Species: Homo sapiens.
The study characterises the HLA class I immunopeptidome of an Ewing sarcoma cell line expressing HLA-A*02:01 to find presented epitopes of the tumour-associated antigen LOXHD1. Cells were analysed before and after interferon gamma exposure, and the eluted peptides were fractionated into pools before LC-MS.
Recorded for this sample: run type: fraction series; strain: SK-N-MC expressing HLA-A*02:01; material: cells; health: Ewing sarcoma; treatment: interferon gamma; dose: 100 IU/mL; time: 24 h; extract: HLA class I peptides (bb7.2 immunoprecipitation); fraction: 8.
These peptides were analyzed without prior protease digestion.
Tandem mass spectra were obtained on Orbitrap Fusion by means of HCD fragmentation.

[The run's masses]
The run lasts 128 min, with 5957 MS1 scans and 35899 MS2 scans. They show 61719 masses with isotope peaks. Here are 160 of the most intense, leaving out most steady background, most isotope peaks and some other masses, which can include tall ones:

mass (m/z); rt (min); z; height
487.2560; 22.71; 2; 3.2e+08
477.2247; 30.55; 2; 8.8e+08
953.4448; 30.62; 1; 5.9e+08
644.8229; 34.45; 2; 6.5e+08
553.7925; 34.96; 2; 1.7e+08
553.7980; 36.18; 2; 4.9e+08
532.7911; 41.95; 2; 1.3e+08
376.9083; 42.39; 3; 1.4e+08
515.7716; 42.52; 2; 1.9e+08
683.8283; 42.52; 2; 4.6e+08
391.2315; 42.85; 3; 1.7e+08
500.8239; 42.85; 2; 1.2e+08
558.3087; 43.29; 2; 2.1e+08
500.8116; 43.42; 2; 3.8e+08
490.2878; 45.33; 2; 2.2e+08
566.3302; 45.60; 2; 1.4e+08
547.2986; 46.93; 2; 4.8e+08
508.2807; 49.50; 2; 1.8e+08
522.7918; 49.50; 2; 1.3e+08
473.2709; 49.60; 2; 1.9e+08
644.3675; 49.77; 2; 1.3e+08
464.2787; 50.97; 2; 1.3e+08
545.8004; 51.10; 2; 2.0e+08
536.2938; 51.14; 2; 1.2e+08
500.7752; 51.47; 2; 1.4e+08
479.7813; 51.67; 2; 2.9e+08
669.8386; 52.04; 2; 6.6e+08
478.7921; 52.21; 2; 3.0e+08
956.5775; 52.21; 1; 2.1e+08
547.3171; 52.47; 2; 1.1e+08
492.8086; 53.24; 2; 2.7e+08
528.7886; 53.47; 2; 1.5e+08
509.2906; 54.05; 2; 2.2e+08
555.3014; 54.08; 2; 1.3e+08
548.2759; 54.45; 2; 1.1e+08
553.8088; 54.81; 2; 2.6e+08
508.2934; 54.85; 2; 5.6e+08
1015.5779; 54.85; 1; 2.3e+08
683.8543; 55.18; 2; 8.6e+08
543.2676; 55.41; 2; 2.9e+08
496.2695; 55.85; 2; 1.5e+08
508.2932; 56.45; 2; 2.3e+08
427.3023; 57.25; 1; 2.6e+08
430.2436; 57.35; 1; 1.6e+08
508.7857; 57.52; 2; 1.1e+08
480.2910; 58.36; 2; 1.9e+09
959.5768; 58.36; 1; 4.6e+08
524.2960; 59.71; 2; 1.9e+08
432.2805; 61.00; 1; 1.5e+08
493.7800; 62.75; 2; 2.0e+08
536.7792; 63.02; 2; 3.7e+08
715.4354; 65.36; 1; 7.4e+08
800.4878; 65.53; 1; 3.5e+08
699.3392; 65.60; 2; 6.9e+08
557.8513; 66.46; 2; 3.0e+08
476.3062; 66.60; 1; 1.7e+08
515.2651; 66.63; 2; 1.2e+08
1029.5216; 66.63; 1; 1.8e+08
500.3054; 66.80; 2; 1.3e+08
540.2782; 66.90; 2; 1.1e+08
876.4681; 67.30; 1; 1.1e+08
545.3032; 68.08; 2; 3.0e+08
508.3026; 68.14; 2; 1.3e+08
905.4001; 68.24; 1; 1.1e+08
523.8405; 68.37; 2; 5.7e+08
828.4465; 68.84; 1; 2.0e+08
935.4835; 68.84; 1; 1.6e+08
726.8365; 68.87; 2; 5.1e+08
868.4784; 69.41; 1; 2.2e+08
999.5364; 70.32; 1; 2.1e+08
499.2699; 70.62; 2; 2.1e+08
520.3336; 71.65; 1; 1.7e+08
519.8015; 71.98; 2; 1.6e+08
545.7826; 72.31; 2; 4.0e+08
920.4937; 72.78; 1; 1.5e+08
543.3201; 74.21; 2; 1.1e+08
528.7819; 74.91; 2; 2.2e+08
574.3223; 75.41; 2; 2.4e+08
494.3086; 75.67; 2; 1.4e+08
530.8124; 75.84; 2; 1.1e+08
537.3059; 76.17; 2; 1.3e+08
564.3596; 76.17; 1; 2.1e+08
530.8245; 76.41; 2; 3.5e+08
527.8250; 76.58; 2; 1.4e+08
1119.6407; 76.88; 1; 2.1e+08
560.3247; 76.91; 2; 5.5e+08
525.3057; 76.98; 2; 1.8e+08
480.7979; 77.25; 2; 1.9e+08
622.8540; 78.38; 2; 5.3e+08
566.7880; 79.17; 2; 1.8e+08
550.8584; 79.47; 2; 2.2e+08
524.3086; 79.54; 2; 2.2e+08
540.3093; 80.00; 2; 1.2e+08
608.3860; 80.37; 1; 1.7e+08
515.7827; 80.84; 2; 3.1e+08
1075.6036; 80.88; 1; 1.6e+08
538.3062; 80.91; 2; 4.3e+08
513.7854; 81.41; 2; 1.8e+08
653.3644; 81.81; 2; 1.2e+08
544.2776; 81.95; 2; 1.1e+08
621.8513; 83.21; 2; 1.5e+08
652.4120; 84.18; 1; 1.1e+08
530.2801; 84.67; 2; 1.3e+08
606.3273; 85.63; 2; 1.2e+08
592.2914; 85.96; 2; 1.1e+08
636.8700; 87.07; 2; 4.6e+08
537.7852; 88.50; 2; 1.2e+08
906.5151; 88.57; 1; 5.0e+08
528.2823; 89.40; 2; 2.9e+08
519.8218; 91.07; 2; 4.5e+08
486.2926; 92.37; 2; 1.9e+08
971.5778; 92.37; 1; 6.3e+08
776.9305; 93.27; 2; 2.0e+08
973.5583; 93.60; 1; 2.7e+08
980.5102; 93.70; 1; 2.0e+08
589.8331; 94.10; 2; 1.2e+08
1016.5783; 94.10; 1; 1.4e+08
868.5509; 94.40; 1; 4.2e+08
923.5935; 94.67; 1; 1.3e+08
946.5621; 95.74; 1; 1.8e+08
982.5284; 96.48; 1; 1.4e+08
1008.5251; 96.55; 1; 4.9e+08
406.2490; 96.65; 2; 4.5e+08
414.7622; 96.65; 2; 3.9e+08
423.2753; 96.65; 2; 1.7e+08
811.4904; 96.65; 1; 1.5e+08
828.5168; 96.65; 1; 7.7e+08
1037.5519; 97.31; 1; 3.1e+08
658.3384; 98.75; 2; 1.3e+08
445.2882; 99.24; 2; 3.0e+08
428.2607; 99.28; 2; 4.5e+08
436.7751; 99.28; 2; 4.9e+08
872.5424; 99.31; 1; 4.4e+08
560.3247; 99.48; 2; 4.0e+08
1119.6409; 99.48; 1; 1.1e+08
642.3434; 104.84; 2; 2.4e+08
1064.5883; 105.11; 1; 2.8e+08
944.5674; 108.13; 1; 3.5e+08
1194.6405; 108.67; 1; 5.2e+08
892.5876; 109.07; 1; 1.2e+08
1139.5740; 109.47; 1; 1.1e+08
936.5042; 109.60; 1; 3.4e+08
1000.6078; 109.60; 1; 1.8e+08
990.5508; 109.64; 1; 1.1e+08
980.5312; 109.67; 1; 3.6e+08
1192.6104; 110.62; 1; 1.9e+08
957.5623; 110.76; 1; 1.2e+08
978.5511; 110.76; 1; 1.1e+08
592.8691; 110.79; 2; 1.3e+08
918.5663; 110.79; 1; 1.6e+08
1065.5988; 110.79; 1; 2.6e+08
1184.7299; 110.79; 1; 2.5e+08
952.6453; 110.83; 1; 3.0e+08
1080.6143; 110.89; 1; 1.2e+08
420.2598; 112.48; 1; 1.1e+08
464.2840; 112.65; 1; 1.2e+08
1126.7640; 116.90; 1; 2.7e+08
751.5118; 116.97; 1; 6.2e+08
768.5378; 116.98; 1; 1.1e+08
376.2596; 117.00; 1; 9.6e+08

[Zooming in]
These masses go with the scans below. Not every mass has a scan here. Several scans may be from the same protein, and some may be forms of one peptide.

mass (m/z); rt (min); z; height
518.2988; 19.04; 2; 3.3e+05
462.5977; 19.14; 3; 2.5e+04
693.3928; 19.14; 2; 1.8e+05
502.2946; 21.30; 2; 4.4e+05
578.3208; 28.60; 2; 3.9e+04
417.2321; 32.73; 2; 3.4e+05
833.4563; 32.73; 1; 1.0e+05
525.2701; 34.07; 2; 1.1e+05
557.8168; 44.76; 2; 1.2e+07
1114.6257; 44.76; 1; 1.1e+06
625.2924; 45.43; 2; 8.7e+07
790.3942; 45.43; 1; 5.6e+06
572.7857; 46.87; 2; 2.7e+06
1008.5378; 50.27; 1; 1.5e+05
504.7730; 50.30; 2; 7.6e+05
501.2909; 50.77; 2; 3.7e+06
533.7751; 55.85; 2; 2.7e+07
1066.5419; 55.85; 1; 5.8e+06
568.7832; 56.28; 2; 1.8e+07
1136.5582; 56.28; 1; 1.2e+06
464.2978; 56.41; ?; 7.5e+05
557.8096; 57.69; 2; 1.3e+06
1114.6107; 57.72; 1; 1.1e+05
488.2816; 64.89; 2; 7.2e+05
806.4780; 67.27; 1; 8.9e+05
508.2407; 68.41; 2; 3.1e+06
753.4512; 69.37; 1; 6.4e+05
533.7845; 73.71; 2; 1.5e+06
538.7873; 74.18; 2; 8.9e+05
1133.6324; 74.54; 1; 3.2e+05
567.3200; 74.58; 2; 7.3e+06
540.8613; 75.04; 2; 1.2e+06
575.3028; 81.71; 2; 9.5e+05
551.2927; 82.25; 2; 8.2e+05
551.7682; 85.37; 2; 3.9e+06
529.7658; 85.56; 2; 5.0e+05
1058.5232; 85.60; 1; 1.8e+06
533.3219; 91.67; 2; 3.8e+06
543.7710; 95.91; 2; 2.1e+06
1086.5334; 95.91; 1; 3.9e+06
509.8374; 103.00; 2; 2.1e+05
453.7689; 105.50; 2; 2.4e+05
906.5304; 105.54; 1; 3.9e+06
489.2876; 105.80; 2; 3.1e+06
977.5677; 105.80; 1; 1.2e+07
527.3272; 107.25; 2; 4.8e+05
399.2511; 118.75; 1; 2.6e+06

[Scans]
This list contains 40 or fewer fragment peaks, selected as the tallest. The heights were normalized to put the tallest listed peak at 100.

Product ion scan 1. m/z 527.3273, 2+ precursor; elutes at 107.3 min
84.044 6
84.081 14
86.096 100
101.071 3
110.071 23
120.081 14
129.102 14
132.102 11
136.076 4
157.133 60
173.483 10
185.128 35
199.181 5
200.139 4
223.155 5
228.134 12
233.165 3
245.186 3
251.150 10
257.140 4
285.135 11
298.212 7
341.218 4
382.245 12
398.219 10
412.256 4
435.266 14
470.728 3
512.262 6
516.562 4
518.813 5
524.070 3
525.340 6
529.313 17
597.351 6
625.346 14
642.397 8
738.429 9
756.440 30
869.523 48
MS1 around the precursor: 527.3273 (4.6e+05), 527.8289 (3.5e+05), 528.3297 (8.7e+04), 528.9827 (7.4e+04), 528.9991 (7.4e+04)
Assignments: 86.096 -> imm. L/I, 110.071 -> imm. H, 120.081 -> imm. F, 132.102 -> y1+, 157.133 -> a2+, 185.128 -> b2+, 200.139 -> internal-IN-CO, 223.155 -> internal-HL-CO, 228.134 -> internal-IN, 245.186 -> y2+, 251.150 -> internal-HL, 257.140 -> internal-FH-CO, 285.135 -> internal-FH, 298.212 -> b3+, 341.218 -> internal-IIN, 382.245 -> y3+, 398.219 -> internal-LFH, 412.256 -> b4+, 435.266 -> y7++, 512.262 -> internal-NLFH, 518.813 -> precursor-NH3++, 525.340 -> b5+, 529.313 -> y4+, 642.397 -> y5+, 756.440 -> y6+, 869.523 -> y7+
Ranking:
1. AIINLFHLI (0.99)

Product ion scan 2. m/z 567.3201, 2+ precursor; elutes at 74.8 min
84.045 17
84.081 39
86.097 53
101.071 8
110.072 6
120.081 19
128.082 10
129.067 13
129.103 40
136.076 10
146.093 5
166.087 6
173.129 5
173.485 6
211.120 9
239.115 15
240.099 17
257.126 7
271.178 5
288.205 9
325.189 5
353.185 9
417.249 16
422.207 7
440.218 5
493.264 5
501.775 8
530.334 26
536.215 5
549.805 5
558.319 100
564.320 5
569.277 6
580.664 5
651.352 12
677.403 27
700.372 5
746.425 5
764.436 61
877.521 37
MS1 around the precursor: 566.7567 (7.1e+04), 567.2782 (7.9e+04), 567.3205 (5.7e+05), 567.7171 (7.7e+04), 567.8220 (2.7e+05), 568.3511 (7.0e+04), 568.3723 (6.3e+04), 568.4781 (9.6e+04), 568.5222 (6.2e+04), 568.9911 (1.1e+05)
Assignments: 84.045 -> imm. E-H2O, 86.097 -> imm. L/I, 101.071 -> a1+, 120.081 -> imm. F, 239.115 -> b2-H2O+, 240.099 -> b2-NH3+, 257.126 -> b2+, 271.178 -> y2-NH3+, 288.205 -> y2+, 353.185 -> b3-NH3+, 417.249 -> y3+, 440.218 -> b4-NH3+, 493.264 -> b8-NH3++, 501.775 -> b8++, 530.334 -> y4+, 558.319 -> precursor-H2O++, 677.403 -> y5+, 700.372 -> b6-NH3+, 746.425 -> y6-H2O+, 764.436 -> y6+, 877.521 -> y7+
Ranking:
1. QQLSFIERL (0.99)

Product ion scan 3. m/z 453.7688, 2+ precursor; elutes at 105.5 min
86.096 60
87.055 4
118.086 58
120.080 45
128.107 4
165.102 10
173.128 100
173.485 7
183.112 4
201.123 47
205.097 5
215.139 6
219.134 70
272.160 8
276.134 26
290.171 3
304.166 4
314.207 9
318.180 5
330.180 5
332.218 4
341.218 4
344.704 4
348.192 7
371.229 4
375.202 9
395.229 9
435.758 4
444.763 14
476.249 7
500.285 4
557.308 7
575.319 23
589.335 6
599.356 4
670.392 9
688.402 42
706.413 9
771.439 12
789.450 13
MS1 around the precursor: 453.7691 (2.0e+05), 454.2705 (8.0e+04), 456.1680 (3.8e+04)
Assignments: 86.096 -> imm. L/I, 118.086 -> y1+, 120.080 -> imm. F, 173.128 -> a2+, 183.112 -> b2-H2O+, 201.123 -> b2+, 215.139 -> internal-LT, 219.134 -> y2+, 276.134 -> internal-FQ, 314.207 -> y3-H2O+, 330.180 -> b3-H2O+, 332.218 -> y3+, 341.218 -> internal-QVL, 348.192 -> b3+, 375.202 -> internal-FQV, 444.763 -> precursor-H2O++, 476.249 -> b4+, 557.308 -> b5-H2O+, 575.319 -> b5+, 670.392 -> b6-H2O+, 688.402 -> b6+, 706.413 -> y6+, 771.439 -> b7-H2O+, 789.450 -> b7+
Ranking:
1. SLFQVLTV (0.90)

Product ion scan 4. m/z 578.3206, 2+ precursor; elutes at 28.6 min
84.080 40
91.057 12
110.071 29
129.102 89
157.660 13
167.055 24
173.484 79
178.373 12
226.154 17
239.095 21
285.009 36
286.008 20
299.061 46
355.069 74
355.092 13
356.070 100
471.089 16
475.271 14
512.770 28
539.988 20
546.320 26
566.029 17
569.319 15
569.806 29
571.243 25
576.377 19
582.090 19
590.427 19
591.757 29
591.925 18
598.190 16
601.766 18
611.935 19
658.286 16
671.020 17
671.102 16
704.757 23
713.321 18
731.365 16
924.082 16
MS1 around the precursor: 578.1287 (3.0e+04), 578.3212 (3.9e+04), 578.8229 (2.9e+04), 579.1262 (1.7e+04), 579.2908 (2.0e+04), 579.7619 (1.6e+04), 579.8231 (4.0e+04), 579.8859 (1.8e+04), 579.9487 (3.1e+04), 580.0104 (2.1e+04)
Assignments: no assignments
Ranking: none found

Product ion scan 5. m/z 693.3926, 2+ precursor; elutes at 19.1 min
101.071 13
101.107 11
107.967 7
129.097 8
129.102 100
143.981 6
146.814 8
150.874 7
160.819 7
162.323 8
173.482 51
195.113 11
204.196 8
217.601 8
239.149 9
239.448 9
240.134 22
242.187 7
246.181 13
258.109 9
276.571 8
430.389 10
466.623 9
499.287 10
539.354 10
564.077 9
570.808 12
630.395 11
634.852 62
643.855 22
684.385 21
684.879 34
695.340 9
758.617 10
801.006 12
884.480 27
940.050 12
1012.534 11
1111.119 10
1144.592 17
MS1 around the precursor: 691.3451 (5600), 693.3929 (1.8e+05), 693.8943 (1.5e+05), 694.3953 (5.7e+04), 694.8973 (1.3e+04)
Assignments: 101.071 -> imm. Q, 101.107 -> a1+, 242.187 -> b2+, 246.181 -> y2+, 499.287 -> b4+, 570.808 -> b9++, 630.395 -> y5+, 634.852 -> b10++, 684.385 -> precursor-H2O++, 684.879 -> precursor-NH3++, 884.480 -> b7+, 1012.534 -> b8+, 1144.592 -> y9+
Ranking:
1. KLQEQEKQQKV (0.99)

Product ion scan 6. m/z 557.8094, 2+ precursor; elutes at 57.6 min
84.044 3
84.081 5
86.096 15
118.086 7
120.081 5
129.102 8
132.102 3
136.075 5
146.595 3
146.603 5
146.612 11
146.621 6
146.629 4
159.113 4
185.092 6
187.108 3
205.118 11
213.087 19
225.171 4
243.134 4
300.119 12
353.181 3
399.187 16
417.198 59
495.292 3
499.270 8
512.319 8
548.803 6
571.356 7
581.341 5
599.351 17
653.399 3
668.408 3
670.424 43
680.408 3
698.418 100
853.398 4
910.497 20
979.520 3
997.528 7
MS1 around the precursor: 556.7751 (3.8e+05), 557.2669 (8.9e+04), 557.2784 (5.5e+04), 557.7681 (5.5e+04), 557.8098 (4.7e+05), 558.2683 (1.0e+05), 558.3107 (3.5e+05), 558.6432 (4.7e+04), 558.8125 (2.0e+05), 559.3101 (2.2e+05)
Assignments: 84.044 -> imm. E-H2O, 86.096 -> imm. L/I, 118.086 -> y1+, 185.092 -> internal-PD-CO, 187.108 -> y2-H2O+, 205.118 -> y2+, 213.087 -> internal-PD, 243.134 -> internal-IE, 300.119 -> internal-PDS, 399.187 -> y4-H2O+, 417.198 -> y4+, 495.292 -> b4-NH3+, 499.270 -> b9++, 512.319 -> b4+, 548.803 -> precursor-H2O++, 571.356 -> a5+, 581.341 -> b5-H2O+, 599.351 -> b5+, 670.424 -> a6+, 680.408 -> b6-H2O+, 698.418 -> b6+, 910.497 -> b8+, 979.520 -> b9-H2O+, 997.528 -> b9+
Ranking:
1. RLIESVPDSV (0.99)

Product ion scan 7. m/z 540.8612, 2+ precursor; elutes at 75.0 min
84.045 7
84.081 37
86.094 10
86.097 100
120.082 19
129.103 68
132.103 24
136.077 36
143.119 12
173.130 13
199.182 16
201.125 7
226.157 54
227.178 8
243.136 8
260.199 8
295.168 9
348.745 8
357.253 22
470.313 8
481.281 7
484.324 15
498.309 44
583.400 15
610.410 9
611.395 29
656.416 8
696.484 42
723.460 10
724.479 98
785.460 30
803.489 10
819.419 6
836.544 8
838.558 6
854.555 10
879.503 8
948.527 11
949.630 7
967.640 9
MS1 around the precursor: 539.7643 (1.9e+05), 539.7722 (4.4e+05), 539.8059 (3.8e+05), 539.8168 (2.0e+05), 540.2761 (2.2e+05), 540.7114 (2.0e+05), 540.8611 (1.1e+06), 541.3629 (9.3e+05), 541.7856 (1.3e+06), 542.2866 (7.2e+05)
Assignments: 84.081 -> imm. K-NH3, 86.097 -> imm. L/I, 132.103 -> y1+, 199.182 -> a2+, 226.157 -> internal-PK, 227.178 -> b2+, 260.199 -> y2+, 357.253 -> y3+, 470.313 -> a4+, 481.281 -> b4-NH3+, 484.324 -> y8++, 498.309 -> b4+, 583.400 -> a5+, 611.395 -> b5+, 696.484 -> a6+, 724.479 -> b6+, 836.544 -> y7-H2O+, 854.555 -> y7+, 949.630 -> b8+, 967.640 -> y8+
Ranking:
1. LLDRILPKL (0.99)

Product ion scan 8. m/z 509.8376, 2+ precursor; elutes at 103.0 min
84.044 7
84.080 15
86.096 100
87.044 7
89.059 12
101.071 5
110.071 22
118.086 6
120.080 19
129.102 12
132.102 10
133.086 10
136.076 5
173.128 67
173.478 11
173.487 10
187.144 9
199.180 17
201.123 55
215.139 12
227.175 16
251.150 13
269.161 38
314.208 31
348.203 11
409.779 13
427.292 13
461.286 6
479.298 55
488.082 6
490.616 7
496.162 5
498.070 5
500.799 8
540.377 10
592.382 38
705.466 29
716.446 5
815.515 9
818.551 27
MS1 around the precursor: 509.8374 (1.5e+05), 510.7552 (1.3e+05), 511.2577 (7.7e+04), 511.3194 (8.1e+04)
Assignments: 86.096 -> imm. L/I, 110.071 -> imm. H, 132.102 -> y1+, 173.128 -> a2+, 199.180 -> internal-LL-CO, 201.123 -> b2+, 227.175 -> internal-LL, 251.150 -> y2-H2O+, 269.161 -> y2+, 314.208 -> b3+, 348.203 -> internal-PIH, 409.779 -> y7++, 427.292 -> b4+, 461.286 -> y4-H2O+, 479.298 -> y4+, 540.377 -> b5+, 592.382 -> y5+, 705.466 -> y6+, 818.551 -> y7+
Ranking:
1. SLLLIPIHL (0.99)

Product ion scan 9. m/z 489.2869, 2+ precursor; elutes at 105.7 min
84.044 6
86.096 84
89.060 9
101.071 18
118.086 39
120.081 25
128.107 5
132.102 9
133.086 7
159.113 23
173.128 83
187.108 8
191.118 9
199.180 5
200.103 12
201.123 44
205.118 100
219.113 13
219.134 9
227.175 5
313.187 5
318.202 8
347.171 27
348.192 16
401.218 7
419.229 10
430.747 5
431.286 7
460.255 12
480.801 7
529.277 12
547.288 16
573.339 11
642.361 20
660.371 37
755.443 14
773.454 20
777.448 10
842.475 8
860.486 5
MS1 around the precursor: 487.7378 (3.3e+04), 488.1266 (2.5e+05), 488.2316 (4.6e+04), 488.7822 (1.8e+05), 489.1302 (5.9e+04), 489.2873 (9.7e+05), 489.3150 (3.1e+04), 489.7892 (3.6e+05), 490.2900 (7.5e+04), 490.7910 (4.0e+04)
Assignments: 84.044 -> imm. Q-NH3, 86.096 -> imm. L/I, 101.071 -> imm. Q, 118.086 -> y1+, 120.081 -> imm. F, 173.128 -> a2+, 187.108 -> y2-H2O+, 191.118 -> internal-FA-CO, 199.180 -> internal-II-CO, 200.103 -> internal-AQ, 201.123 -> b2+, 205.118 -> y2+, 219.113 -> internal-FA, 227.175 -> internal-II, 313.187 -> internal-AQI, 318.202 -> y3+, 347.171 -> internal-FAQ, 348.192 -> b3+, 401.218 -> b4-H2O+, 419.229 -> b4+, 431.286 -> y4+, 460.255 -> internal-IFAQ, 529.277 -> b5-H2O+, 547.288 -> b5+, 642.361 -> b6-H2O+, 660.371 -> b6+, 755.443 -> b7-H2O+, 773.454 -> b7+, 777.448 -> y7+, 842.475 -> b8-H2O+, 860.486 -> b8+
Ranking:
1. SIFAQIISV (0.99)

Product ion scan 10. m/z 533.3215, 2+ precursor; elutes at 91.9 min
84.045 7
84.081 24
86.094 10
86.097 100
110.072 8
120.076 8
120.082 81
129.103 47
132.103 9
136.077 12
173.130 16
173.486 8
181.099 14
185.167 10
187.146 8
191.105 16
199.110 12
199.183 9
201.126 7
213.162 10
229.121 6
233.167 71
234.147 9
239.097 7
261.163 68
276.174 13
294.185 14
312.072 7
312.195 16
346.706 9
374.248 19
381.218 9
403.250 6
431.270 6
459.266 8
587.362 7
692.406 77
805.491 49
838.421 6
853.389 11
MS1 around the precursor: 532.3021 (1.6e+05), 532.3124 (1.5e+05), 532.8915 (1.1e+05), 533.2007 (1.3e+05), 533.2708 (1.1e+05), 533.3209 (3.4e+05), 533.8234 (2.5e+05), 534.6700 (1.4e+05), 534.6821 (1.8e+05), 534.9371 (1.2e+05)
Assignments: 84.081 -> imm. K-NH3, 86.097 -> imm. L/I, 120.082 -> imm. F, 181.099 -> internal-PT-H2O, 199.110 -> internal-PT, 233.167 -> a2+, 234.147 -> y2+, 261.163 -> b2+, 276.174 -> internal-FK, 294.185 -> internal-LPT-H2O, 312.195 -> internal-LPT, 346.706 -> y6++, 374.248 -> b3+, 381.218 -> y3+, 403.250 -> y7++, 459.266 -> internal-PTIF, 587.362 -> internal-PTIFK, 692.406 -> y6+, 805.491 -> y7+
Ranking:
1. FLLPTIFKS (0.98)

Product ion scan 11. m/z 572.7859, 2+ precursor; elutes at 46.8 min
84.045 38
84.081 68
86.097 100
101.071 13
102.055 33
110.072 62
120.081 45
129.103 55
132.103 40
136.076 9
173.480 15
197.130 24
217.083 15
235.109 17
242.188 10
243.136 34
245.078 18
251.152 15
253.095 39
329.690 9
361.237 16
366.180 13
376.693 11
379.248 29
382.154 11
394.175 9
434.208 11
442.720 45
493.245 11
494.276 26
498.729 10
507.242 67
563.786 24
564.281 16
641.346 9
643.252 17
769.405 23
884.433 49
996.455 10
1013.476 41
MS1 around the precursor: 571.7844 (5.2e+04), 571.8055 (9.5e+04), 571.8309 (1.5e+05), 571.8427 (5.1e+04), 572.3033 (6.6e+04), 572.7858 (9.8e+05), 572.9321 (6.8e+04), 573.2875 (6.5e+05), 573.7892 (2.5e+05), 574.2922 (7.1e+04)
Assignments: 84.045 -> imm. E-H2O, 84.081 -> imm. K-NH3, 86.097 -> imm. L/I, 101.071 -> imm. Q, 102.055 -> imm. E, 110.072 -> imm. H, 120.081 -> imm. F, 132.103 -> y1+, 217.083 -> internal-DE-CO, 242.188 -> b2+, 243.136 -> y2-H2O+, 245.078 -> internal-DE, 251.152 -> internal-LH, 253.095 -> internal-HD, 361.237 -> b3-H2O+, 366.180 -> internal-LHD, 376.693 -> b6-NH3++, 379.248 -> b3+, 434.208 -> b7-NH3++, 442.720 -> b7++, 494.276 -> b4+, 498.729 -> b8-NH3++, 507.242 -> b8++, 563.786 -> precursor-H2O++, 564.281 -> precursor-NH3++, 641.346 -> b5+, 769.405 -> b6+, 884.433 -> b7+, 996.455 -> b8-NH3+, 1013.476 -> b8+
Ranking:
1. KLHDFQDEI (0.99)

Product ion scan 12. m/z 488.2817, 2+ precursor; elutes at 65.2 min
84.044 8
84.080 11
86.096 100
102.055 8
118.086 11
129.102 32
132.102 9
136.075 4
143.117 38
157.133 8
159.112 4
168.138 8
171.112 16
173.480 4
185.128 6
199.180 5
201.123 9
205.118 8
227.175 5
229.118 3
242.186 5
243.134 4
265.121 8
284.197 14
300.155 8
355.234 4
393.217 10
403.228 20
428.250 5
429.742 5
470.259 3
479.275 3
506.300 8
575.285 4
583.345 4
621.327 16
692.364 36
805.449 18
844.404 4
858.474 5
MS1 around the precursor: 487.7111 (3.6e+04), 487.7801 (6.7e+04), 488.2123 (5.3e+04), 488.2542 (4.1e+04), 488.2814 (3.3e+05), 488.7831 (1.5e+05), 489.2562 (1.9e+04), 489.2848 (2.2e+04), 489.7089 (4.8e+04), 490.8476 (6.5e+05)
Assignments: 84.080 -> imm. K-NH3, 86.096 -> imm. L/I, 118.086 -> y1+, 143.117 -> a2+, 157.133 -> internal-IA-CO, 171.112 -> b2+, 185.128 -> internal-IA, 199.180 -> internal-II-CO, 201.123 -> y2-CH4SO+, 227.175 -> internal-II, 229.118 -> internal-DI, 242.186 -> internal-IK, 265.121 -> y2+, 284.197 -> b3+, 300.155 -> internal-IAD, 355.234 -> b4+, 393.217 -> y3+, 403.228 -> y7++, 428.250 -> internal-ADIK, 429.742 -> b8++, 470.259 -> b5+, 479.275 -> precursor-H2O++, 506.300 -> y4+, 583.345 -> b6+, 621.327 -> y5+, 692.364 -> y6+, 805.449 -> y7+, 858.474 -> b8+
Ranking:
1. GIIADIKM[Oxidation]V (0.99)

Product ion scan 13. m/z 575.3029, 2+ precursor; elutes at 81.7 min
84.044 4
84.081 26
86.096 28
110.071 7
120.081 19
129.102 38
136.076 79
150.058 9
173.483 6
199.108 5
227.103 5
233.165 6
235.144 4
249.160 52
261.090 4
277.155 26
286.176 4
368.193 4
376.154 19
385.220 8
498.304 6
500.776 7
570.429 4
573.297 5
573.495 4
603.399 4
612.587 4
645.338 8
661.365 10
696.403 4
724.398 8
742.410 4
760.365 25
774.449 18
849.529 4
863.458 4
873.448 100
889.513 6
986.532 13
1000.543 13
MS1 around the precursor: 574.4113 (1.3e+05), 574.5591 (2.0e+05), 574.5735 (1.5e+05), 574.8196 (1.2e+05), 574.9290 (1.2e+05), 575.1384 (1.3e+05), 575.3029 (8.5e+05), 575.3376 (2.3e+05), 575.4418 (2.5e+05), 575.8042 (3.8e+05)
Assignments: 84.044 -> imm. E-H2O, 86.096 -> imm. L/I, 136.076 -> imm. Y, 150.058 -> y1+, 199.108 -> internal-PE-CO, 227.103 -> internal-PE, 249.160 -> a2+, 261.090 -> y2-H2O+, 277.155 -> b2+, 376.154 -> y3+, 385.220 -> internal-LDR, 498.304 -> internal-LLDR, 500.776 -> b8++, 645.338 -> y5+, 661.365 -> b5+, 760.365 -> y6+, 774.449 -> b6+, 873.448 -> y7+, 986.532 -> y8+, 1000.543 -> b8+
Ranking:
1. YLLDRLPEM (0.99)

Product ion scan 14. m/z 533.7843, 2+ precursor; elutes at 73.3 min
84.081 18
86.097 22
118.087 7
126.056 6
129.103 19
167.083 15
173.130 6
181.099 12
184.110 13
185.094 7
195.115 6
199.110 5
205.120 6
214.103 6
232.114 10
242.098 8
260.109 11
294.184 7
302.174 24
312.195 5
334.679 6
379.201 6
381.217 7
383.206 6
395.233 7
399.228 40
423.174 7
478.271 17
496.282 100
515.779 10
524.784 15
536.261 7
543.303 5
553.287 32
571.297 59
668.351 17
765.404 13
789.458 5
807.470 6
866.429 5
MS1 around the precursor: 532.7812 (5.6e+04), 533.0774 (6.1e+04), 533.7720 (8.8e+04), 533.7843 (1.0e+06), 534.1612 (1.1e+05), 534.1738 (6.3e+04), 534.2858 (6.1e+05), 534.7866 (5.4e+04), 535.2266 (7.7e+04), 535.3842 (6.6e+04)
Assignments: 86.097 -> imm. L/I, 118.087 -> y1+, 167.083 -> internal-PS-H2O, 181.099 -> internal-PT-H2O, 185.094 -> internal-PS, 195.115 -> internal-PP, 199.110 -> internal-PT, 205.120 -> y2+, 232.114 -> a2+, 242.098 -> b2-H2O+, 260.109 -> b2+, 294.184 -> internal-PTL-H2O, 302.174 -> y3+, 312.195 -> internal-PTL, 379.201 -> internal-PPPS, 381.217 -> y4-H2O+, 399.228 -> y4+, 478.271 -> y5-H2O+, 496.282 -> y5+, 524.784 -> precursor-H2O++, 543.303 -> a5+, 553.287 -> b5-H2O+, 571.297 -> b5+, 668.351 -> b6+, 765.404 -> b7+, 789.458 -> y8-H2O+, 807.470 -> y8+
Ranking:
1. QMPTLPPPSV (0.99)

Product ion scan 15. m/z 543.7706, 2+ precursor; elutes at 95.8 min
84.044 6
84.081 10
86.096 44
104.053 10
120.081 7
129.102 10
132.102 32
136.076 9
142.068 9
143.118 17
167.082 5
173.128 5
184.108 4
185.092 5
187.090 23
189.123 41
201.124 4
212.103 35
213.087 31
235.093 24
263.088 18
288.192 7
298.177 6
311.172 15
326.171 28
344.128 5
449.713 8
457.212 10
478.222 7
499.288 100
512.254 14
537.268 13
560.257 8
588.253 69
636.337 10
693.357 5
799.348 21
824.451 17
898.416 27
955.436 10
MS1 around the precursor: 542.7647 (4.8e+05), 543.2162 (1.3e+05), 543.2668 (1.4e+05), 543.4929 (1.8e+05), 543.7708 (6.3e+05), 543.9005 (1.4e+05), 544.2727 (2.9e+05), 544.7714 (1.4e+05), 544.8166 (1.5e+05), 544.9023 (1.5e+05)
Assignments: 86.096 -> imm. L/I, 104.053 -> imm. M, 132.102 -> y1+, 184.108 -> internal-PN-CO, 185.092 -> internal-PD-CO, 189.123 -> y2+, 212.103 -> internal-PN, 213.087 -> internal-PD, 235.093 -> a2+, 263.088 -> b2+, 288.192 -> y3+, 311.172 -> internal-PNV, 326.171 -> internal-PDL, 344.128 -> internal-MPD, 457.212 -> internal-MPDL, 499.288 -> y5+, 537.268 -> internal-PDLPN, 560.257 -> a5+, 588.253 -> b5+, 636.337 -> internal-PDLPNV, 799.348 -> b7+, 824.451 -> y8+, 898.416 -> b8+, 955.436 -> b9+
Ranking:
1. MMPDLPNVGL (0.99)

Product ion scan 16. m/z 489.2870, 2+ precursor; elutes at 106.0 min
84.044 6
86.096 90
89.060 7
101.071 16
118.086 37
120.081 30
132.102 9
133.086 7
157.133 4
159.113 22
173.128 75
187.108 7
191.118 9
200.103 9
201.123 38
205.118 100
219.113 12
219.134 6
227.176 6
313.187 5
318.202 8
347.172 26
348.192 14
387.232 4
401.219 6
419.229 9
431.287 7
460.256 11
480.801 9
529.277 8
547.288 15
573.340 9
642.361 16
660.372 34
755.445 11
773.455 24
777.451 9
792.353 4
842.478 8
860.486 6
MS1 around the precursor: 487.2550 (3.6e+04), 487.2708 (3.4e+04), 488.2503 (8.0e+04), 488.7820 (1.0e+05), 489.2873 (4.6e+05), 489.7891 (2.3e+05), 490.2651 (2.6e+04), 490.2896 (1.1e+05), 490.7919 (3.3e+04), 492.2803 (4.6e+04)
Same precursor as scan 9 and at about the same time. Recurring here: that scan's b6+, b7+, b8+, y1+, y2+, y3+, y4+ and y7+.
Assignments: 84.044 -> imm. Q-NH3, 86.096 -> imm. L/I, 101.071 -> imm. Q, 118.086 -> y1+, 120.081 -> imm. F, 173.128 -> a2+, 187.108 -> y2-H2O+, 191.118 -> internal-FA-CO, 200.103 -> internal-AQ, 201.123 -> b2+, 205.118 -> y2+, 219.113 -> internal-FA, 227.176 -> internal-II, 313.187 -> internal-AQI, 318.202 -> y3+, 347.172 -> internal-FAQ, 348.192 -> b3+, 401.219 -> b4-H2O+, 419.229 -> b4+, 431.287 -> y4+, 460.256 -> internal-IFAQ, 529.277 -> b5-H2O+, 547.288 -> b5+, 642.361 -> b6-H2O+, 660.372 -> b6+, 755.445 -> b7-H2O+, 773.455 -> b7+, 777.451 -> y7+, 842.478 -> b8-H2O+, 860.486 -> b8+
Ranking:
1. SIFAQIISV (0.99)

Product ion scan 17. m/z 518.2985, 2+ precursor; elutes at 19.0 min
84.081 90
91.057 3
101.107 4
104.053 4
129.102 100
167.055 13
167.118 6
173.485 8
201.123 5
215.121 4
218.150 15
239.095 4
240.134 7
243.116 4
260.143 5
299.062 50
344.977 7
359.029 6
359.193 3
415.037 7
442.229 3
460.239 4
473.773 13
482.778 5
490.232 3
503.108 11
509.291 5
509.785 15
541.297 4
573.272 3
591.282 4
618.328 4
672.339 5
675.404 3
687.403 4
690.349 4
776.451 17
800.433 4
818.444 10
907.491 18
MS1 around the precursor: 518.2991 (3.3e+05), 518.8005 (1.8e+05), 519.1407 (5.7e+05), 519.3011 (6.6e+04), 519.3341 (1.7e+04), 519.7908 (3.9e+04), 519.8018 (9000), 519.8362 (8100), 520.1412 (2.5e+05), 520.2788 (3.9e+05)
Assignments: 84.081 -> imm. K-NH3, 101.107 -> a1+, 104.053 -> imm. M, 201.123 -> y2-NH3+, 218.150 -> y2+, 243.116 -> b2-NH3+, 260.143 -> b2+, 359.193 -> internal-TEK, 460.239 -> internal-TEKT, 473.773 -> b8++, 490.232 -> b4+, 509.291 -> precursor-H2O++, 509.785 -> precursor-NH3++, 618.328 -> b5+, 675.404 -> y6+, 776.451 -> y7+, 800.433 -> b7-H2O+, 818.444 -> b7+, 907.491 -> y8+
Ranking:
1. KMTEKTVKA (0.99)

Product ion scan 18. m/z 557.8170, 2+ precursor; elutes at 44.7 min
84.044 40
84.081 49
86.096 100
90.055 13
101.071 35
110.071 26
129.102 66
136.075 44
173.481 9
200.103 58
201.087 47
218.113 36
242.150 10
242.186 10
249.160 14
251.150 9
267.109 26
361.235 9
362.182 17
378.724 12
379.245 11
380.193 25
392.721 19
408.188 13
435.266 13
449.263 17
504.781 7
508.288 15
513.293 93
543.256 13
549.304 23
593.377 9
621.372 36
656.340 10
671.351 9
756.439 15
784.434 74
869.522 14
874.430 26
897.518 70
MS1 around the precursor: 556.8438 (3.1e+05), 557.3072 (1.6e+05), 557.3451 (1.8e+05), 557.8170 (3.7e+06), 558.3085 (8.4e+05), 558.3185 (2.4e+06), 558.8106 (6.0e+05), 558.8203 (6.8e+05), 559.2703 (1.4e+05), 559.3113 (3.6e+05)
Assignments: 84.044 -> imm. E-H2O, 84.081 -> imm. K-NH3, 86.096 -> imm. L/I, 90.055 -> y1+, 101.071 -> imm. Q, 110.071 -> imm. H, 136.075 -> imm. Y, 200.103 -> y2-H2O+, 201.087 -> y2-NH3+, 218.113 -> y2+, 242.150 -> internal-IQ, 242.186 -> b2+, 251.150 -> internal-LH, 267.109 -> internal-HE, 361.235 -> b3-H2O+, 362.182 -> internal-LHE-H2O, 379.245 -> b3+, 380.193 -> internal-LHE, 392.721 -> b6++, 449.263 -> b7++, 504.781 -> b8-NH3++, 508.288 -> b4+, 513.293 -> b8++, 543.256 -> internal-HEIY, 549.304 -> precursor-NH3++, 593.377 -> a5+, 621.372 -> b5+, 756.439 -> a6+, 784.434 -> b6+, 869.522 -> a7+, 897.518 -> b7+
Ranking:
1. KLHEIYIQA (0.99)

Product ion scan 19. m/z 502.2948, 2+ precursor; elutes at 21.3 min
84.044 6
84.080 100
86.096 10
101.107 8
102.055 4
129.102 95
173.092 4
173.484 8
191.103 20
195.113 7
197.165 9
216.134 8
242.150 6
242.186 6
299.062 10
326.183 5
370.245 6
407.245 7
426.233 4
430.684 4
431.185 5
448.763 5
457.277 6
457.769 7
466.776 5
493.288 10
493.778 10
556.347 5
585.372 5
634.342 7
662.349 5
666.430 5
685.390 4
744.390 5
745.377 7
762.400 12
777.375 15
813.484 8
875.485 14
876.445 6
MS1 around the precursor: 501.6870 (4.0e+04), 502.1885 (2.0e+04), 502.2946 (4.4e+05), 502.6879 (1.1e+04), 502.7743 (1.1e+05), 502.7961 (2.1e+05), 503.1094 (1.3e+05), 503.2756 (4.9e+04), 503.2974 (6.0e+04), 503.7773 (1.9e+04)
Assignments: 84.044 -> imm. E-H2O, 84.080 -> imm. K-NH3, 86.096 -> imm. L/I, 101.107 -> a1+, 102.055 -> imm. E, 173.092 -> y2-H2O+, 191.103 -> y2+, 242.186 -> b2+, 370.245 -> b3+, 407.245 -> b7++, 448.763 -> b8-H2O++, 457.277 -> b4+, 457.769 -> b8++, 493.288 -> precursor-H2O++, 493.778 -> precursor-NH3++, 585.372 -> b5+, 634.342 -> y6+, 666.430 -> b6-H2O+, 744.390 -> y7-H2O+, 745.377 -> y7-NH3+, 762.400 -> y7+, 813.484 -> b7+, 875.485 -> y8+
Ranking:
1. KLQSKVETA (0.99)

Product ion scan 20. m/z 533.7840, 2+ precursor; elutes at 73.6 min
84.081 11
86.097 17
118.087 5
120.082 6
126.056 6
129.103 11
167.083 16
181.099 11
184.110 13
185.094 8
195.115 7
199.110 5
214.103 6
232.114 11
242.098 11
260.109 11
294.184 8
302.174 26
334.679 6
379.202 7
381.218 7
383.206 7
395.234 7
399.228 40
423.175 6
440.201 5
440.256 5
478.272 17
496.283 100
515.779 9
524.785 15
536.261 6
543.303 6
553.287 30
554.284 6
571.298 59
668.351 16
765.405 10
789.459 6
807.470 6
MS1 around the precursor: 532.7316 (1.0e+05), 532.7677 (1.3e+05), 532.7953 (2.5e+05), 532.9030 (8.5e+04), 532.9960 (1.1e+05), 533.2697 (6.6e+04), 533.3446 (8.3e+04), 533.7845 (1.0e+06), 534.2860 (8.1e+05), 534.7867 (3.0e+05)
The same precursor as scan 14 and at about the same time. The peaks in common include scan 14's b5+, b6+, b7+, y1+, y3+, y4+, y5+ and y8+.
Assignments: 86.097 -> imm. L/I, 118.087 -> y1+, 167.083 -> internal-PS-H2O, 181.099 -> internal-PT-H2O, 185.094 -> internal-PS, 195.115 -> internal-PP, 199.110 -> internal-PT, 232.114 -> a2+, 242.098 -> b2-H2O+, 260.109 -> b2+, 302.174 -> y3+, 379.202 -> internal-PPPS, 381.218 -> y4-H2O+, 399.228 -> y4+, 440.201 -> b4-H2O+, 478.272 -> y5-H2O+, 496.283 -> y5+, 524.785 -> precursor-H2O++, 543.303 -> a5+, 553.287 -> b5-H2O+, 571.298 -> b5+, 668.351 -> b6+, 765.405 -> b7+, 789.459 -> y8-H2O+, 807.470 -> y8+
Ranking:
1. QMPTLPPPSV (0.99)

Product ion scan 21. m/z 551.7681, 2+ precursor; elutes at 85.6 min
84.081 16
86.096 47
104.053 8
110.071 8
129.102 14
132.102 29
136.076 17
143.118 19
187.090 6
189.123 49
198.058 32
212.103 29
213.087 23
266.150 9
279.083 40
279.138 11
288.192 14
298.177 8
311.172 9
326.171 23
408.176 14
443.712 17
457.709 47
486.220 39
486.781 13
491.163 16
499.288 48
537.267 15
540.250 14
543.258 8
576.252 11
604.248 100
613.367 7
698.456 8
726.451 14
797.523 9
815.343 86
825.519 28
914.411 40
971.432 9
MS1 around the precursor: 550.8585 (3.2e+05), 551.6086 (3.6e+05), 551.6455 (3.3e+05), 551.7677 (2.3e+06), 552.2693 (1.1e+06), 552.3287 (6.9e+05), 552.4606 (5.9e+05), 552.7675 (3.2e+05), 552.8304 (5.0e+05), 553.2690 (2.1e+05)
Against scan 15, this peptide measures about 16.00 Da heavier. The peaks in common include scan 15's y1+, y2+, y3+ and y5+. Shifted by that mass: scan 15's b2+ to 279.083, b5+ to 604.248, b7+ to 815.343, b8+ to 914.411, b9+ to 971.432.
Assignments: 86.096 -> imm. L/I, 104.053 -> imm. M, 132.102 -> y1+, 189.123 -> y2+, 212.103 -> internal-PN, 213.087 -> internal-PD, 279.083 -> b2+, 288.192 -> y3+, 311.172 -> internal-PNV, 326.171 -> internal-PDL, 491.163 -> b4+, 499.288 -> y5+, 537.267 -> internal-PDLPN, 540.250 -> b5-CH4SO+, 543.258 -> precursor-NH3++, 576.252 -> a5+, 604.248 -> b5+, 815.343 -> b7+, 914.411 -> b8+, 971.432 -> b9+
Ranking:
1. M[Oxidation]MPDLPNVGL (0.70)
2. MM[Oxidation]PDLPNVGL (0.30)
The site of the modification is ambiguous.

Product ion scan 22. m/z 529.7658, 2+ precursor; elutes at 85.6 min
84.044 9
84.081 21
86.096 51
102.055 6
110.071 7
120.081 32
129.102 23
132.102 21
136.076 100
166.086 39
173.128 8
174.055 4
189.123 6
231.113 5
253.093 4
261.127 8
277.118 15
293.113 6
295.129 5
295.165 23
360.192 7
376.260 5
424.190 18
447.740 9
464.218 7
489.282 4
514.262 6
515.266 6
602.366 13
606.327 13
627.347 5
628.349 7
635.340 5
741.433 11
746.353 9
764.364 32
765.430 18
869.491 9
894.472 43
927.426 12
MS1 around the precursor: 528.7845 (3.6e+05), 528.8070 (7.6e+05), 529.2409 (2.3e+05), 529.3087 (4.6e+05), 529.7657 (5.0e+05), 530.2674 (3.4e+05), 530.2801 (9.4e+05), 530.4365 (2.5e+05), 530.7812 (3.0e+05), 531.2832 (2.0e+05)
Assignments: 86.096 -> imm. L/I, 132.102 -> y1+, 136.076 -> imm. Y, 261.127 -> b2+, 295.165 -> y2+, 360.192 -> b3-CH4SO+, 424.190 -> b3+, 635.340 -> y6+, 746.353 -> b7-H2O+, 764.364 -> b7+, 927.426 -> b8+
Ranking:
1. M[Oxidation]LYPGSVYL (0.98)

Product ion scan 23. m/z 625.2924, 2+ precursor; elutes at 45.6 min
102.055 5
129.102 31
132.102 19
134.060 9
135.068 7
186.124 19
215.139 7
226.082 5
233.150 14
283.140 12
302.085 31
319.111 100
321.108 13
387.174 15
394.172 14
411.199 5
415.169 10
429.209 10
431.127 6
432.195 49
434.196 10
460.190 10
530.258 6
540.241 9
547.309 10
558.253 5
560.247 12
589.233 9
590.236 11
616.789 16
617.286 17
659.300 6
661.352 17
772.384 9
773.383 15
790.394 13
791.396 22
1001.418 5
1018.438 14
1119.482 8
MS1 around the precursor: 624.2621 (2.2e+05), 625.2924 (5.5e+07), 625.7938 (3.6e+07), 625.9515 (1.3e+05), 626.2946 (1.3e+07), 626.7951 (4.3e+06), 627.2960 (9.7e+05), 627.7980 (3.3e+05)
Assignments: no assignments
Ranking: unknown

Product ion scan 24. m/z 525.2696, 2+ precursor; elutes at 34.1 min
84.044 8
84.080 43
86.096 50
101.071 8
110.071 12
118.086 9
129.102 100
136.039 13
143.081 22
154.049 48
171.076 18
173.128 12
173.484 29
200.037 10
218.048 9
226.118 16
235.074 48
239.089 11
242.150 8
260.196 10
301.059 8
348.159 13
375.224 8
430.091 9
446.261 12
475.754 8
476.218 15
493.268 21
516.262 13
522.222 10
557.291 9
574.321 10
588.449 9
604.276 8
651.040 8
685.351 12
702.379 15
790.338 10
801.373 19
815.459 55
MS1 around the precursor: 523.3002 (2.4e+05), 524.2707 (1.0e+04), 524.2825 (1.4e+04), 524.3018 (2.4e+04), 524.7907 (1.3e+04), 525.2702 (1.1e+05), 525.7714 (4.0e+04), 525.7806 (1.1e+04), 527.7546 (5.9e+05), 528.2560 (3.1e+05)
Assignments: 84.044 -> imm. Q-NH3, 84.080 -> imm. K-NH3, 86.096 -> imm. L/I, 101.071 -> imm. Q, 171.076 -> b2-CH4SO+, 235.074 -> b2+, 260.196 -> y2+, 348.159 -> b3+, 375.224 -> y3+, 446.261 -> y4+, 476.218 -> b4+, 493.268 -> precursor-CH4SO++, 516.262 -> precursor-H2O++, 557.291 -> y5-NH3+, 574.321 -> y5+, 604.276 -> b5+, 685.351 -> y6-NH3+, 702.379 -> y6+, 790.338 -> b7+, 815.459 -> y7+
Ranking:
1. SM[Oxidation]LQQADKL (0.99)

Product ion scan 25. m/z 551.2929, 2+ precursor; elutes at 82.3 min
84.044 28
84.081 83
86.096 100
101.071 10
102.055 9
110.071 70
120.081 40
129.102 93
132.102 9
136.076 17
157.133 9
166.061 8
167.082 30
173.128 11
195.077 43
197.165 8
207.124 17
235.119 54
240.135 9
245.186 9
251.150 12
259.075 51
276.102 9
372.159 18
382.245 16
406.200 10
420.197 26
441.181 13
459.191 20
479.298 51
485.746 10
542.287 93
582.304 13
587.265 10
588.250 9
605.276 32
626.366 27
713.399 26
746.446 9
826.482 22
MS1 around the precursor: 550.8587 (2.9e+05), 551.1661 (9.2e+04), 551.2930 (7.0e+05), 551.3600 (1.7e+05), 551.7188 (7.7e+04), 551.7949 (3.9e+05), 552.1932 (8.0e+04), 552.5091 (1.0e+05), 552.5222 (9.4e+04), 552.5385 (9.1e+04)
Assignments: 84.044 -> imm. Q-NH3, 86.096 -> imm. L/I, 101.071 -> a1+, 110.071 -> imm. H, 120.081 -> imm. F, 132.102 -> y1+, 207.124 -> internal-PH-CO, 235.119 -> internal-PH, 245.186 -> y2+, 251.150 -> internal-HL, 259.075 -> b2-NH3+, 276.102 -> b2+, 372.159 -> b3-NH3+, 382.245 -> y3+, 420.197 -> b7-H2O++, 459.191 -> b4-NH3+, 479.298 -> y4+, 485.746 -> b8++, 542.287 -> precursor-H2O++, 605.276 -> b5-H2O+, 626.366 -> y5+, 713.399 -> y6+, 826.482 -> y7+
Ranking:
1. QM[Oxidation]LSFPHLL (0.99)

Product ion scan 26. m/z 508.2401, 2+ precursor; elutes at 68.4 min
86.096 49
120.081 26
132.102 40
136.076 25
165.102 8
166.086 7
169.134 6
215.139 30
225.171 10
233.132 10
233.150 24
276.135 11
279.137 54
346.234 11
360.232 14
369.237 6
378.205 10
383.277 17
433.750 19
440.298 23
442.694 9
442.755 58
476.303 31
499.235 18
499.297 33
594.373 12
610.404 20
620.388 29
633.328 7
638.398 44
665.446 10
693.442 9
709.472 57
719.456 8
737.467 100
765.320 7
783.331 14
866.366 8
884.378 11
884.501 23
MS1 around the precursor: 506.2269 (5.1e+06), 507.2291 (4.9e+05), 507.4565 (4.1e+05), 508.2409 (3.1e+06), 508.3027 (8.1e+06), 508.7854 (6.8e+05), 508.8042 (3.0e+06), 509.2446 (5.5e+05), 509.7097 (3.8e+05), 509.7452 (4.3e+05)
Assignments: 86.096 -> imm. L/I, 120.081 -> imm. F, 132.102 -> y1+, 136.076 -> imm. Y, 215.139 -> y2-H2O+, 233.150 -> y2+, 276.135 -> b2+, 378.205 -> y3-H2O+, 499.235 -> precursor-H2O++, 765.320 -> b7-H2O+, 783.331 -> b7+, 866.366 -> b8-H2O+, 884.378 -> b8+
Ranking:
1. FQADGTYTL (0.90)
Probable second peptide in the scan: RLLGPTVM[Oxidation]L (2+, m/z 508.30): 279.137 -> y2+, 383.277 -> b3+, 440.298 -> b4+, 633.328 -> y6+, 638.398 -> b6+, 737.467 -> b7+, 884.501 -> b8+

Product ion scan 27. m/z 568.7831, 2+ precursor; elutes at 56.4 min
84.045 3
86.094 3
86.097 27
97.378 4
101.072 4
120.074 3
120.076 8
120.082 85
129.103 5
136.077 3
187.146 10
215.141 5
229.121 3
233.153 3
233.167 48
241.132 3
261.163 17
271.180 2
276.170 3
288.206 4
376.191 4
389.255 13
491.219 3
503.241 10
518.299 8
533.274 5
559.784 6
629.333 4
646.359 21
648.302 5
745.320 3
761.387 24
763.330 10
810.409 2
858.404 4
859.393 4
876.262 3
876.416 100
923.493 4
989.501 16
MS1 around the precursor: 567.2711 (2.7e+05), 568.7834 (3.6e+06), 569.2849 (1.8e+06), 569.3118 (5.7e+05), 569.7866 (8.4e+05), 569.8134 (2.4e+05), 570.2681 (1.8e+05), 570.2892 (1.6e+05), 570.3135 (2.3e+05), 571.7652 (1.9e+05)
Assignments: 84.045 -> imm. E-H2O, 86.097 -> imm. L/I, 101.072 -> imm. Q, 120.082 -> imm. F, 229.121 -> internal-LD, 233.167 -> a2+, 261.163 -> b2+, 271.180 -> y2-NH3+, 288.206 -> y2+, 376.191 -> b3+, 389.255 -> y3+, 491.219 -> b4+, 503.241 -> b8++, 518.299 -> y4+, 559.784 -> precursor-H2O++, 629.333 -> y5-NH3+, 646.359 -> y5+, 761.387 -> y6+, 858.404 -> y7-H2O+, 859.393 -> y7-NH3+, 876.416 -> y7+, 989.501 -> y8+
Ranking:
1. FLDDQETRL (0.99)

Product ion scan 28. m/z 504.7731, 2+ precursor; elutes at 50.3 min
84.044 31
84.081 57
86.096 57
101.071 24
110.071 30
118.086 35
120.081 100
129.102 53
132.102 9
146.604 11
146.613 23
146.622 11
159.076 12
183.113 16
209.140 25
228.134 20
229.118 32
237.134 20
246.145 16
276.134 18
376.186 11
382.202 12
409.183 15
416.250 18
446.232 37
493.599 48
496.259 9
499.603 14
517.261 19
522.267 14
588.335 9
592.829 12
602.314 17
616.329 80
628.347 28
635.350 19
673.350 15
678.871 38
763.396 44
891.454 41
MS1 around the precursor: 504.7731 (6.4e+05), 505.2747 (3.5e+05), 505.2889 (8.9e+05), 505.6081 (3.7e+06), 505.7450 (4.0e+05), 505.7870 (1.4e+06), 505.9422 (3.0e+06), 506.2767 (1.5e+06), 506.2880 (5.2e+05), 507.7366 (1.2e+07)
Assignments: 84.044 -> imm. E-H2O, 84.081 -> imm. K-NH3, 101.071 -> imm. Q, 118.086 -> y1+, 120.081 -> imm. F, 228.134 -> y2-H2O+, 229.118 -> y2-NH3+, 246.145 -> y2+, 376.186 -> y3-NH3+, 382.202 -> b7++, 446.232 -> b8++, 496.259 -> precursor-NH3++, 517.261 -> b5+, 588.335 -> a6+, 616.329 -> b6+, 763.396 -> b7+, 891.454 -> b8+
Ranking:
1. KTSAEVFQV (0.90)

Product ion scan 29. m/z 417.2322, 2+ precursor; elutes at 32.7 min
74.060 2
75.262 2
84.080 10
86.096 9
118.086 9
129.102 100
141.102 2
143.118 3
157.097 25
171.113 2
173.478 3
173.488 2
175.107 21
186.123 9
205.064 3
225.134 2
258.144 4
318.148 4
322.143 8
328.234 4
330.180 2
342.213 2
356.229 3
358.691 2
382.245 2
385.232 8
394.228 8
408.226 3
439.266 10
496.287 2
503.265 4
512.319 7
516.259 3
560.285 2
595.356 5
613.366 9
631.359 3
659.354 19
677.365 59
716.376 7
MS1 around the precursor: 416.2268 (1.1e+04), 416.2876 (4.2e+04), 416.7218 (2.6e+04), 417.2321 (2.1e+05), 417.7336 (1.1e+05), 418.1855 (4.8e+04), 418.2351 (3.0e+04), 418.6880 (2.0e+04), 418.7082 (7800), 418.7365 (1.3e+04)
Assignments: 84.080 -> imm. K-NH3, 86.096 -> imm. L/I, 118.086 -> y1+, 129.102 -> a2+, 143.118 -> internal-GI-CO, 157.097 -> b2+, 171.113 -> internal-GI, 175.107 -> y2+, 186.123 -> a3+, 205.064 -> internal-M[Oxidation]G, 258.144 -> y3-CH4SO+, 318.148 -> internal-GIM[Oxidation], 322.143 -> y3+, 330.180 -> b7++, 342.213 -> b4+, 356.229 -> internal-GKGI, 358.691 -> b8++, 385.232 -> precursor-CH4SO++, 408.226 -> precursor-H2O++, 512.319 -> b6+, 595.356 -> b7-CH4SO+, 613.366 -> y7-CH4SO+, 631.359 -> a7+, 659.354 -> b7+, 677.365 -> y7+, 716.376 -> b8+
Ranking:
1. GVGKGIM[Oxidation]GV (0.99)

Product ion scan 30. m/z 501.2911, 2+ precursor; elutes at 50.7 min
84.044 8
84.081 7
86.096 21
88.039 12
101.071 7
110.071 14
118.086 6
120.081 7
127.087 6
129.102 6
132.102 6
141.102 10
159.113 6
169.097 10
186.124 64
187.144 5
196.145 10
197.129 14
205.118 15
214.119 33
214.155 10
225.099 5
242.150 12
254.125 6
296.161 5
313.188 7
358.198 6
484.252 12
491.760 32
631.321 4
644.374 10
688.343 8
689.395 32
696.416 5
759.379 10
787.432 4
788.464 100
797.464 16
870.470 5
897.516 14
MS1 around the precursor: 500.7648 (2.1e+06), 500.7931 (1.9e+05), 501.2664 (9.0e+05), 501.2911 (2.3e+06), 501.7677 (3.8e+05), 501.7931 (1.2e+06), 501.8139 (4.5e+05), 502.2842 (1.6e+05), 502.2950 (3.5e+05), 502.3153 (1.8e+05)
Assignments: 86.096 -> imm. L/I, 118.086 -> y1+, 186.124 -> a2+, 205.118 -> y2+, 214.119 -> b2+, 296.161 -> b3-NH3+, 313.188 -> b3+, 689.395 -> y6+, 696.416 -> b6+, 788.464 -> y7+, 797.464 -> b7+
Ranking:
1. NVVNRLTSV (0.99)

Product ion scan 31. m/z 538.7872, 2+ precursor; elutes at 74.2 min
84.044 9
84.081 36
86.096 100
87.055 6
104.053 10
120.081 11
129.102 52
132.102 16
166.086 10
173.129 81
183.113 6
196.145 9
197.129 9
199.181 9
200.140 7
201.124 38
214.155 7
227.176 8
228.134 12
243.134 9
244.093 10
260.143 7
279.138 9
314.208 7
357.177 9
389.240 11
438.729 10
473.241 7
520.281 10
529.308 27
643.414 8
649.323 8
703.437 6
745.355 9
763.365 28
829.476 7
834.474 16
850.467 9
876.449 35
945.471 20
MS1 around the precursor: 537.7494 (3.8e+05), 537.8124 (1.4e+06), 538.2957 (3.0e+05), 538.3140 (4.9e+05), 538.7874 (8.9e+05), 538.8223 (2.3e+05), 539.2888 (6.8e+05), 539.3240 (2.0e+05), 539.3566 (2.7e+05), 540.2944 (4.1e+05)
Assignments: 84.044 -> imm. E-H2O, 84.081 -> imm. K-NH3, 86.096 -> imm. L/I, 87.055 -> imm. N, 104.053 -> imm. M, 132.102 -> y1+, 173.129 -> a2+, 183.113 -> b2-H2O+, 199.181 -> internal-LL-CO, 200.140 -> internal-LN-CO, 201.124 -> b2+, 227.176 -> internal-LL, 228.134 -> internal-LN, 243.134 -> y2-H2O+, 244.093 -> internal-NE, 260.143 -> internal-MK, 314.208 -> b3+, 357.177 -> internal-LNE, 389.240 -> y3+, 438.729 -> y7++, 473.241 -> b8++, 520.281 -> y4+, 649.323 -> y5+, 745.355 -> y6-H2O+, 763.365 -> y6+, 876.449 -> y7+, 945.471 -> b8+
Ranking:
1. SLLNEMKEL (0.99)

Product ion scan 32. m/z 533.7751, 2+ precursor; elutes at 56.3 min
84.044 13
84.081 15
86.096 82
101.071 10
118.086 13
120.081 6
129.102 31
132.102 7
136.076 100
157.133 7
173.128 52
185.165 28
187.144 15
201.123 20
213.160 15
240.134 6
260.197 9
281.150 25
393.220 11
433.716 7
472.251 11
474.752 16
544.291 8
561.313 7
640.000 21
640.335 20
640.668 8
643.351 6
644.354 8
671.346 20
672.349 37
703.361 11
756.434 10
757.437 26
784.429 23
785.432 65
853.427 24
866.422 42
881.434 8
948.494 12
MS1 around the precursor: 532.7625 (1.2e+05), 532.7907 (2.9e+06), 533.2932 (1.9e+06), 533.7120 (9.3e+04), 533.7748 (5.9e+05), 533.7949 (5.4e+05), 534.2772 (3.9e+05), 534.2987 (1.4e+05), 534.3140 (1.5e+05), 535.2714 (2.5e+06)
Assignments: 84.044 -> imm. E-H2O, 84.081 -> imm. K-NH3, 86.096 -> imm. L/I, 101.071 -> imm. Q, 132.102 -> y1+, 136.076 -> imm. Y, 173.128 -> a2+, 201.123 -> b2+, 260.197 -> y2+, 433.716 -> y7++, 703.361 -> y6+, 866.422 -> y7+
Ranking:
1. SLYDQAEKL (0.99)

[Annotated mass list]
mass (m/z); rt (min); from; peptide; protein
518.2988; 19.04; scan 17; KMTEKTVKA; PTTG1 (or a close relative)
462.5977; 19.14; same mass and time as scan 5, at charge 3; KLQEQEKQQKV; SPAG7
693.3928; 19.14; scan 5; KLQEQEKQQKV; SPAG7
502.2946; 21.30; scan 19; KLQSKVETA; RNF20
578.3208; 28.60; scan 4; unlabelled; -
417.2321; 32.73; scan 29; GVGKGIM[Oxidation]GV; VPS13B
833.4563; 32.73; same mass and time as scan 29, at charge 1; GVGKGIM[Oxidation]GV; VPS13B
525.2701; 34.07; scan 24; SM[Oxidation]LQQADKL; PLS3
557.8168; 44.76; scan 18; KLHEIYIQA; PCDHGC3
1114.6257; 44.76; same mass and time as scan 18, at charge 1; KLHEIYIQA; PCDHGC3
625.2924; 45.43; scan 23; unlabelled; -
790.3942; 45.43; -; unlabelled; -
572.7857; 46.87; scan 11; KLHDFQDEI; RNF20
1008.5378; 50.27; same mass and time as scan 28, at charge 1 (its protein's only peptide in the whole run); KTSAEVFQV; ANKRD24 (rests on one peptide)
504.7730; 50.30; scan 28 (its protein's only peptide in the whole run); KTSAEVFQV; ANKRD24 (rests on one peptide)
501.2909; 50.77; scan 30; NVVNRLTSV; TRRAP
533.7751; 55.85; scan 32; SLYDQAEKL; PSMD3
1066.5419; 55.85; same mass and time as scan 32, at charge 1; SLYDQAEKL; PSMD3
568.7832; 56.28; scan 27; FLDDQETRL; TRAFD1
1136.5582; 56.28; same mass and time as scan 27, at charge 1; FLDDQETRL; TRAFD1
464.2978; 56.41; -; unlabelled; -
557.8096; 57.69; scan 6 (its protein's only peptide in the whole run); RLIESVPDSV; DPP8 (rests on one peptide)
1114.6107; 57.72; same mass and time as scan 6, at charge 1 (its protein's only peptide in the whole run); RLIESVPDSV; DPP8 (rests on one peptide)
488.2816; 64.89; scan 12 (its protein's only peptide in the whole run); GIIADIKM[Oxidation]V; SH3BP5 (rests on one peptide)
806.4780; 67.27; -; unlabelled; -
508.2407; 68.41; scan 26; FQADGTYTL; PSMD3
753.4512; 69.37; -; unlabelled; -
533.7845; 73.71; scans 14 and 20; QMPTLPPPSV; SMARCA4
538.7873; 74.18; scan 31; SLLNEMKEL; CENPF
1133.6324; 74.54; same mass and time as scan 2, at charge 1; QQLSFIERL; TRRAP
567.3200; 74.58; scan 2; QQLSFIERL; TRRAP
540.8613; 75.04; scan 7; LLDRILPKL; SMARCA4 (or a close relative)
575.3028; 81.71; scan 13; YLLDRLPEM; TRRAP
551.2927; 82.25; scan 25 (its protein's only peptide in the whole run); QM[Oxidation]LSFPHLL; SLC31A1 (rests on one peptide)
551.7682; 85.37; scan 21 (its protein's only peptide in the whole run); M[Oxidation]MPDLPNVGL (site uncertain); ELP3 (rests on one peptide)
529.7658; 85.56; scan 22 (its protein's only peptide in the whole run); M[Oxidation]LYPGSVYL; ABHD16A (rests on one peptide)
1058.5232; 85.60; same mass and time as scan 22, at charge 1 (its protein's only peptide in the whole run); M[Oxidation]LYPGSVYL; ABHD16A (rests on one peptide)
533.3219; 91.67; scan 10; FLLPTIFKS; SMARCA4 (or a close relative)
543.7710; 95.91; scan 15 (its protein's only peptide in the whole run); MMPDLPNVGL; ELP3 (rests on one peptide)
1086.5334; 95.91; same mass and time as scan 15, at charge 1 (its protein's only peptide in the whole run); MMPDLPNVGL; ELP3 (rests on one peptide)
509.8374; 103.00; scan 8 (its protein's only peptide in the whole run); SLLLIPIHL; SENP5 (rests on one peptide)
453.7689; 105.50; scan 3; SLFQVLTV; -
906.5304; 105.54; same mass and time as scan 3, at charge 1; SLFQVLTV; -
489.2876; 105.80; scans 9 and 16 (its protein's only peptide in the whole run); SIFAQIISV; DOLK (rests on one peptide)
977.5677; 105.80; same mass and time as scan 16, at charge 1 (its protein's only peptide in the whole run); SIFAQIISV; DOLK (rests on one peptide)
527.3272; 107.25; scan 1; AIINLFHLI; TRRAP
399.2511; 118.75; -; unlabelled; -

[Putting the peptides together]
- Scans 1, 2, 13 and 30: 4 peptides of Transformation/transcription domain-associated protein (TRRAP, Q9Y4A5). These scans cover residues 692-700, 1443-1451, 1516-1524 and 2899-2907 of its 3859 residues.
- Scans 7, 10, 14 and 20: 3 peptides of SWI/SNF-related matrix-associated actin-dependent regulator of chromatin subfamily A member 4 (SMARCA4, P51532). These scans cover residues 216-225, 927-935 and 1084-1092 of its 1647 residues. 2 of the peptides could also come from a close relative.
- Scans 11 and 19: 2 peptides of E3 ubiquitin-protein ligase BRE1A (RNF20, Q5VTR2). These scans cover residues 252-260 and 857-865 of its 975 residues.
- Scans 26 and 32: 2 peptides of 26S proteasome non-ATPase regulatory subunit 3 (PSMD3, O43242). These scans cover residues 262-270 and 386-394 of its 534 residues.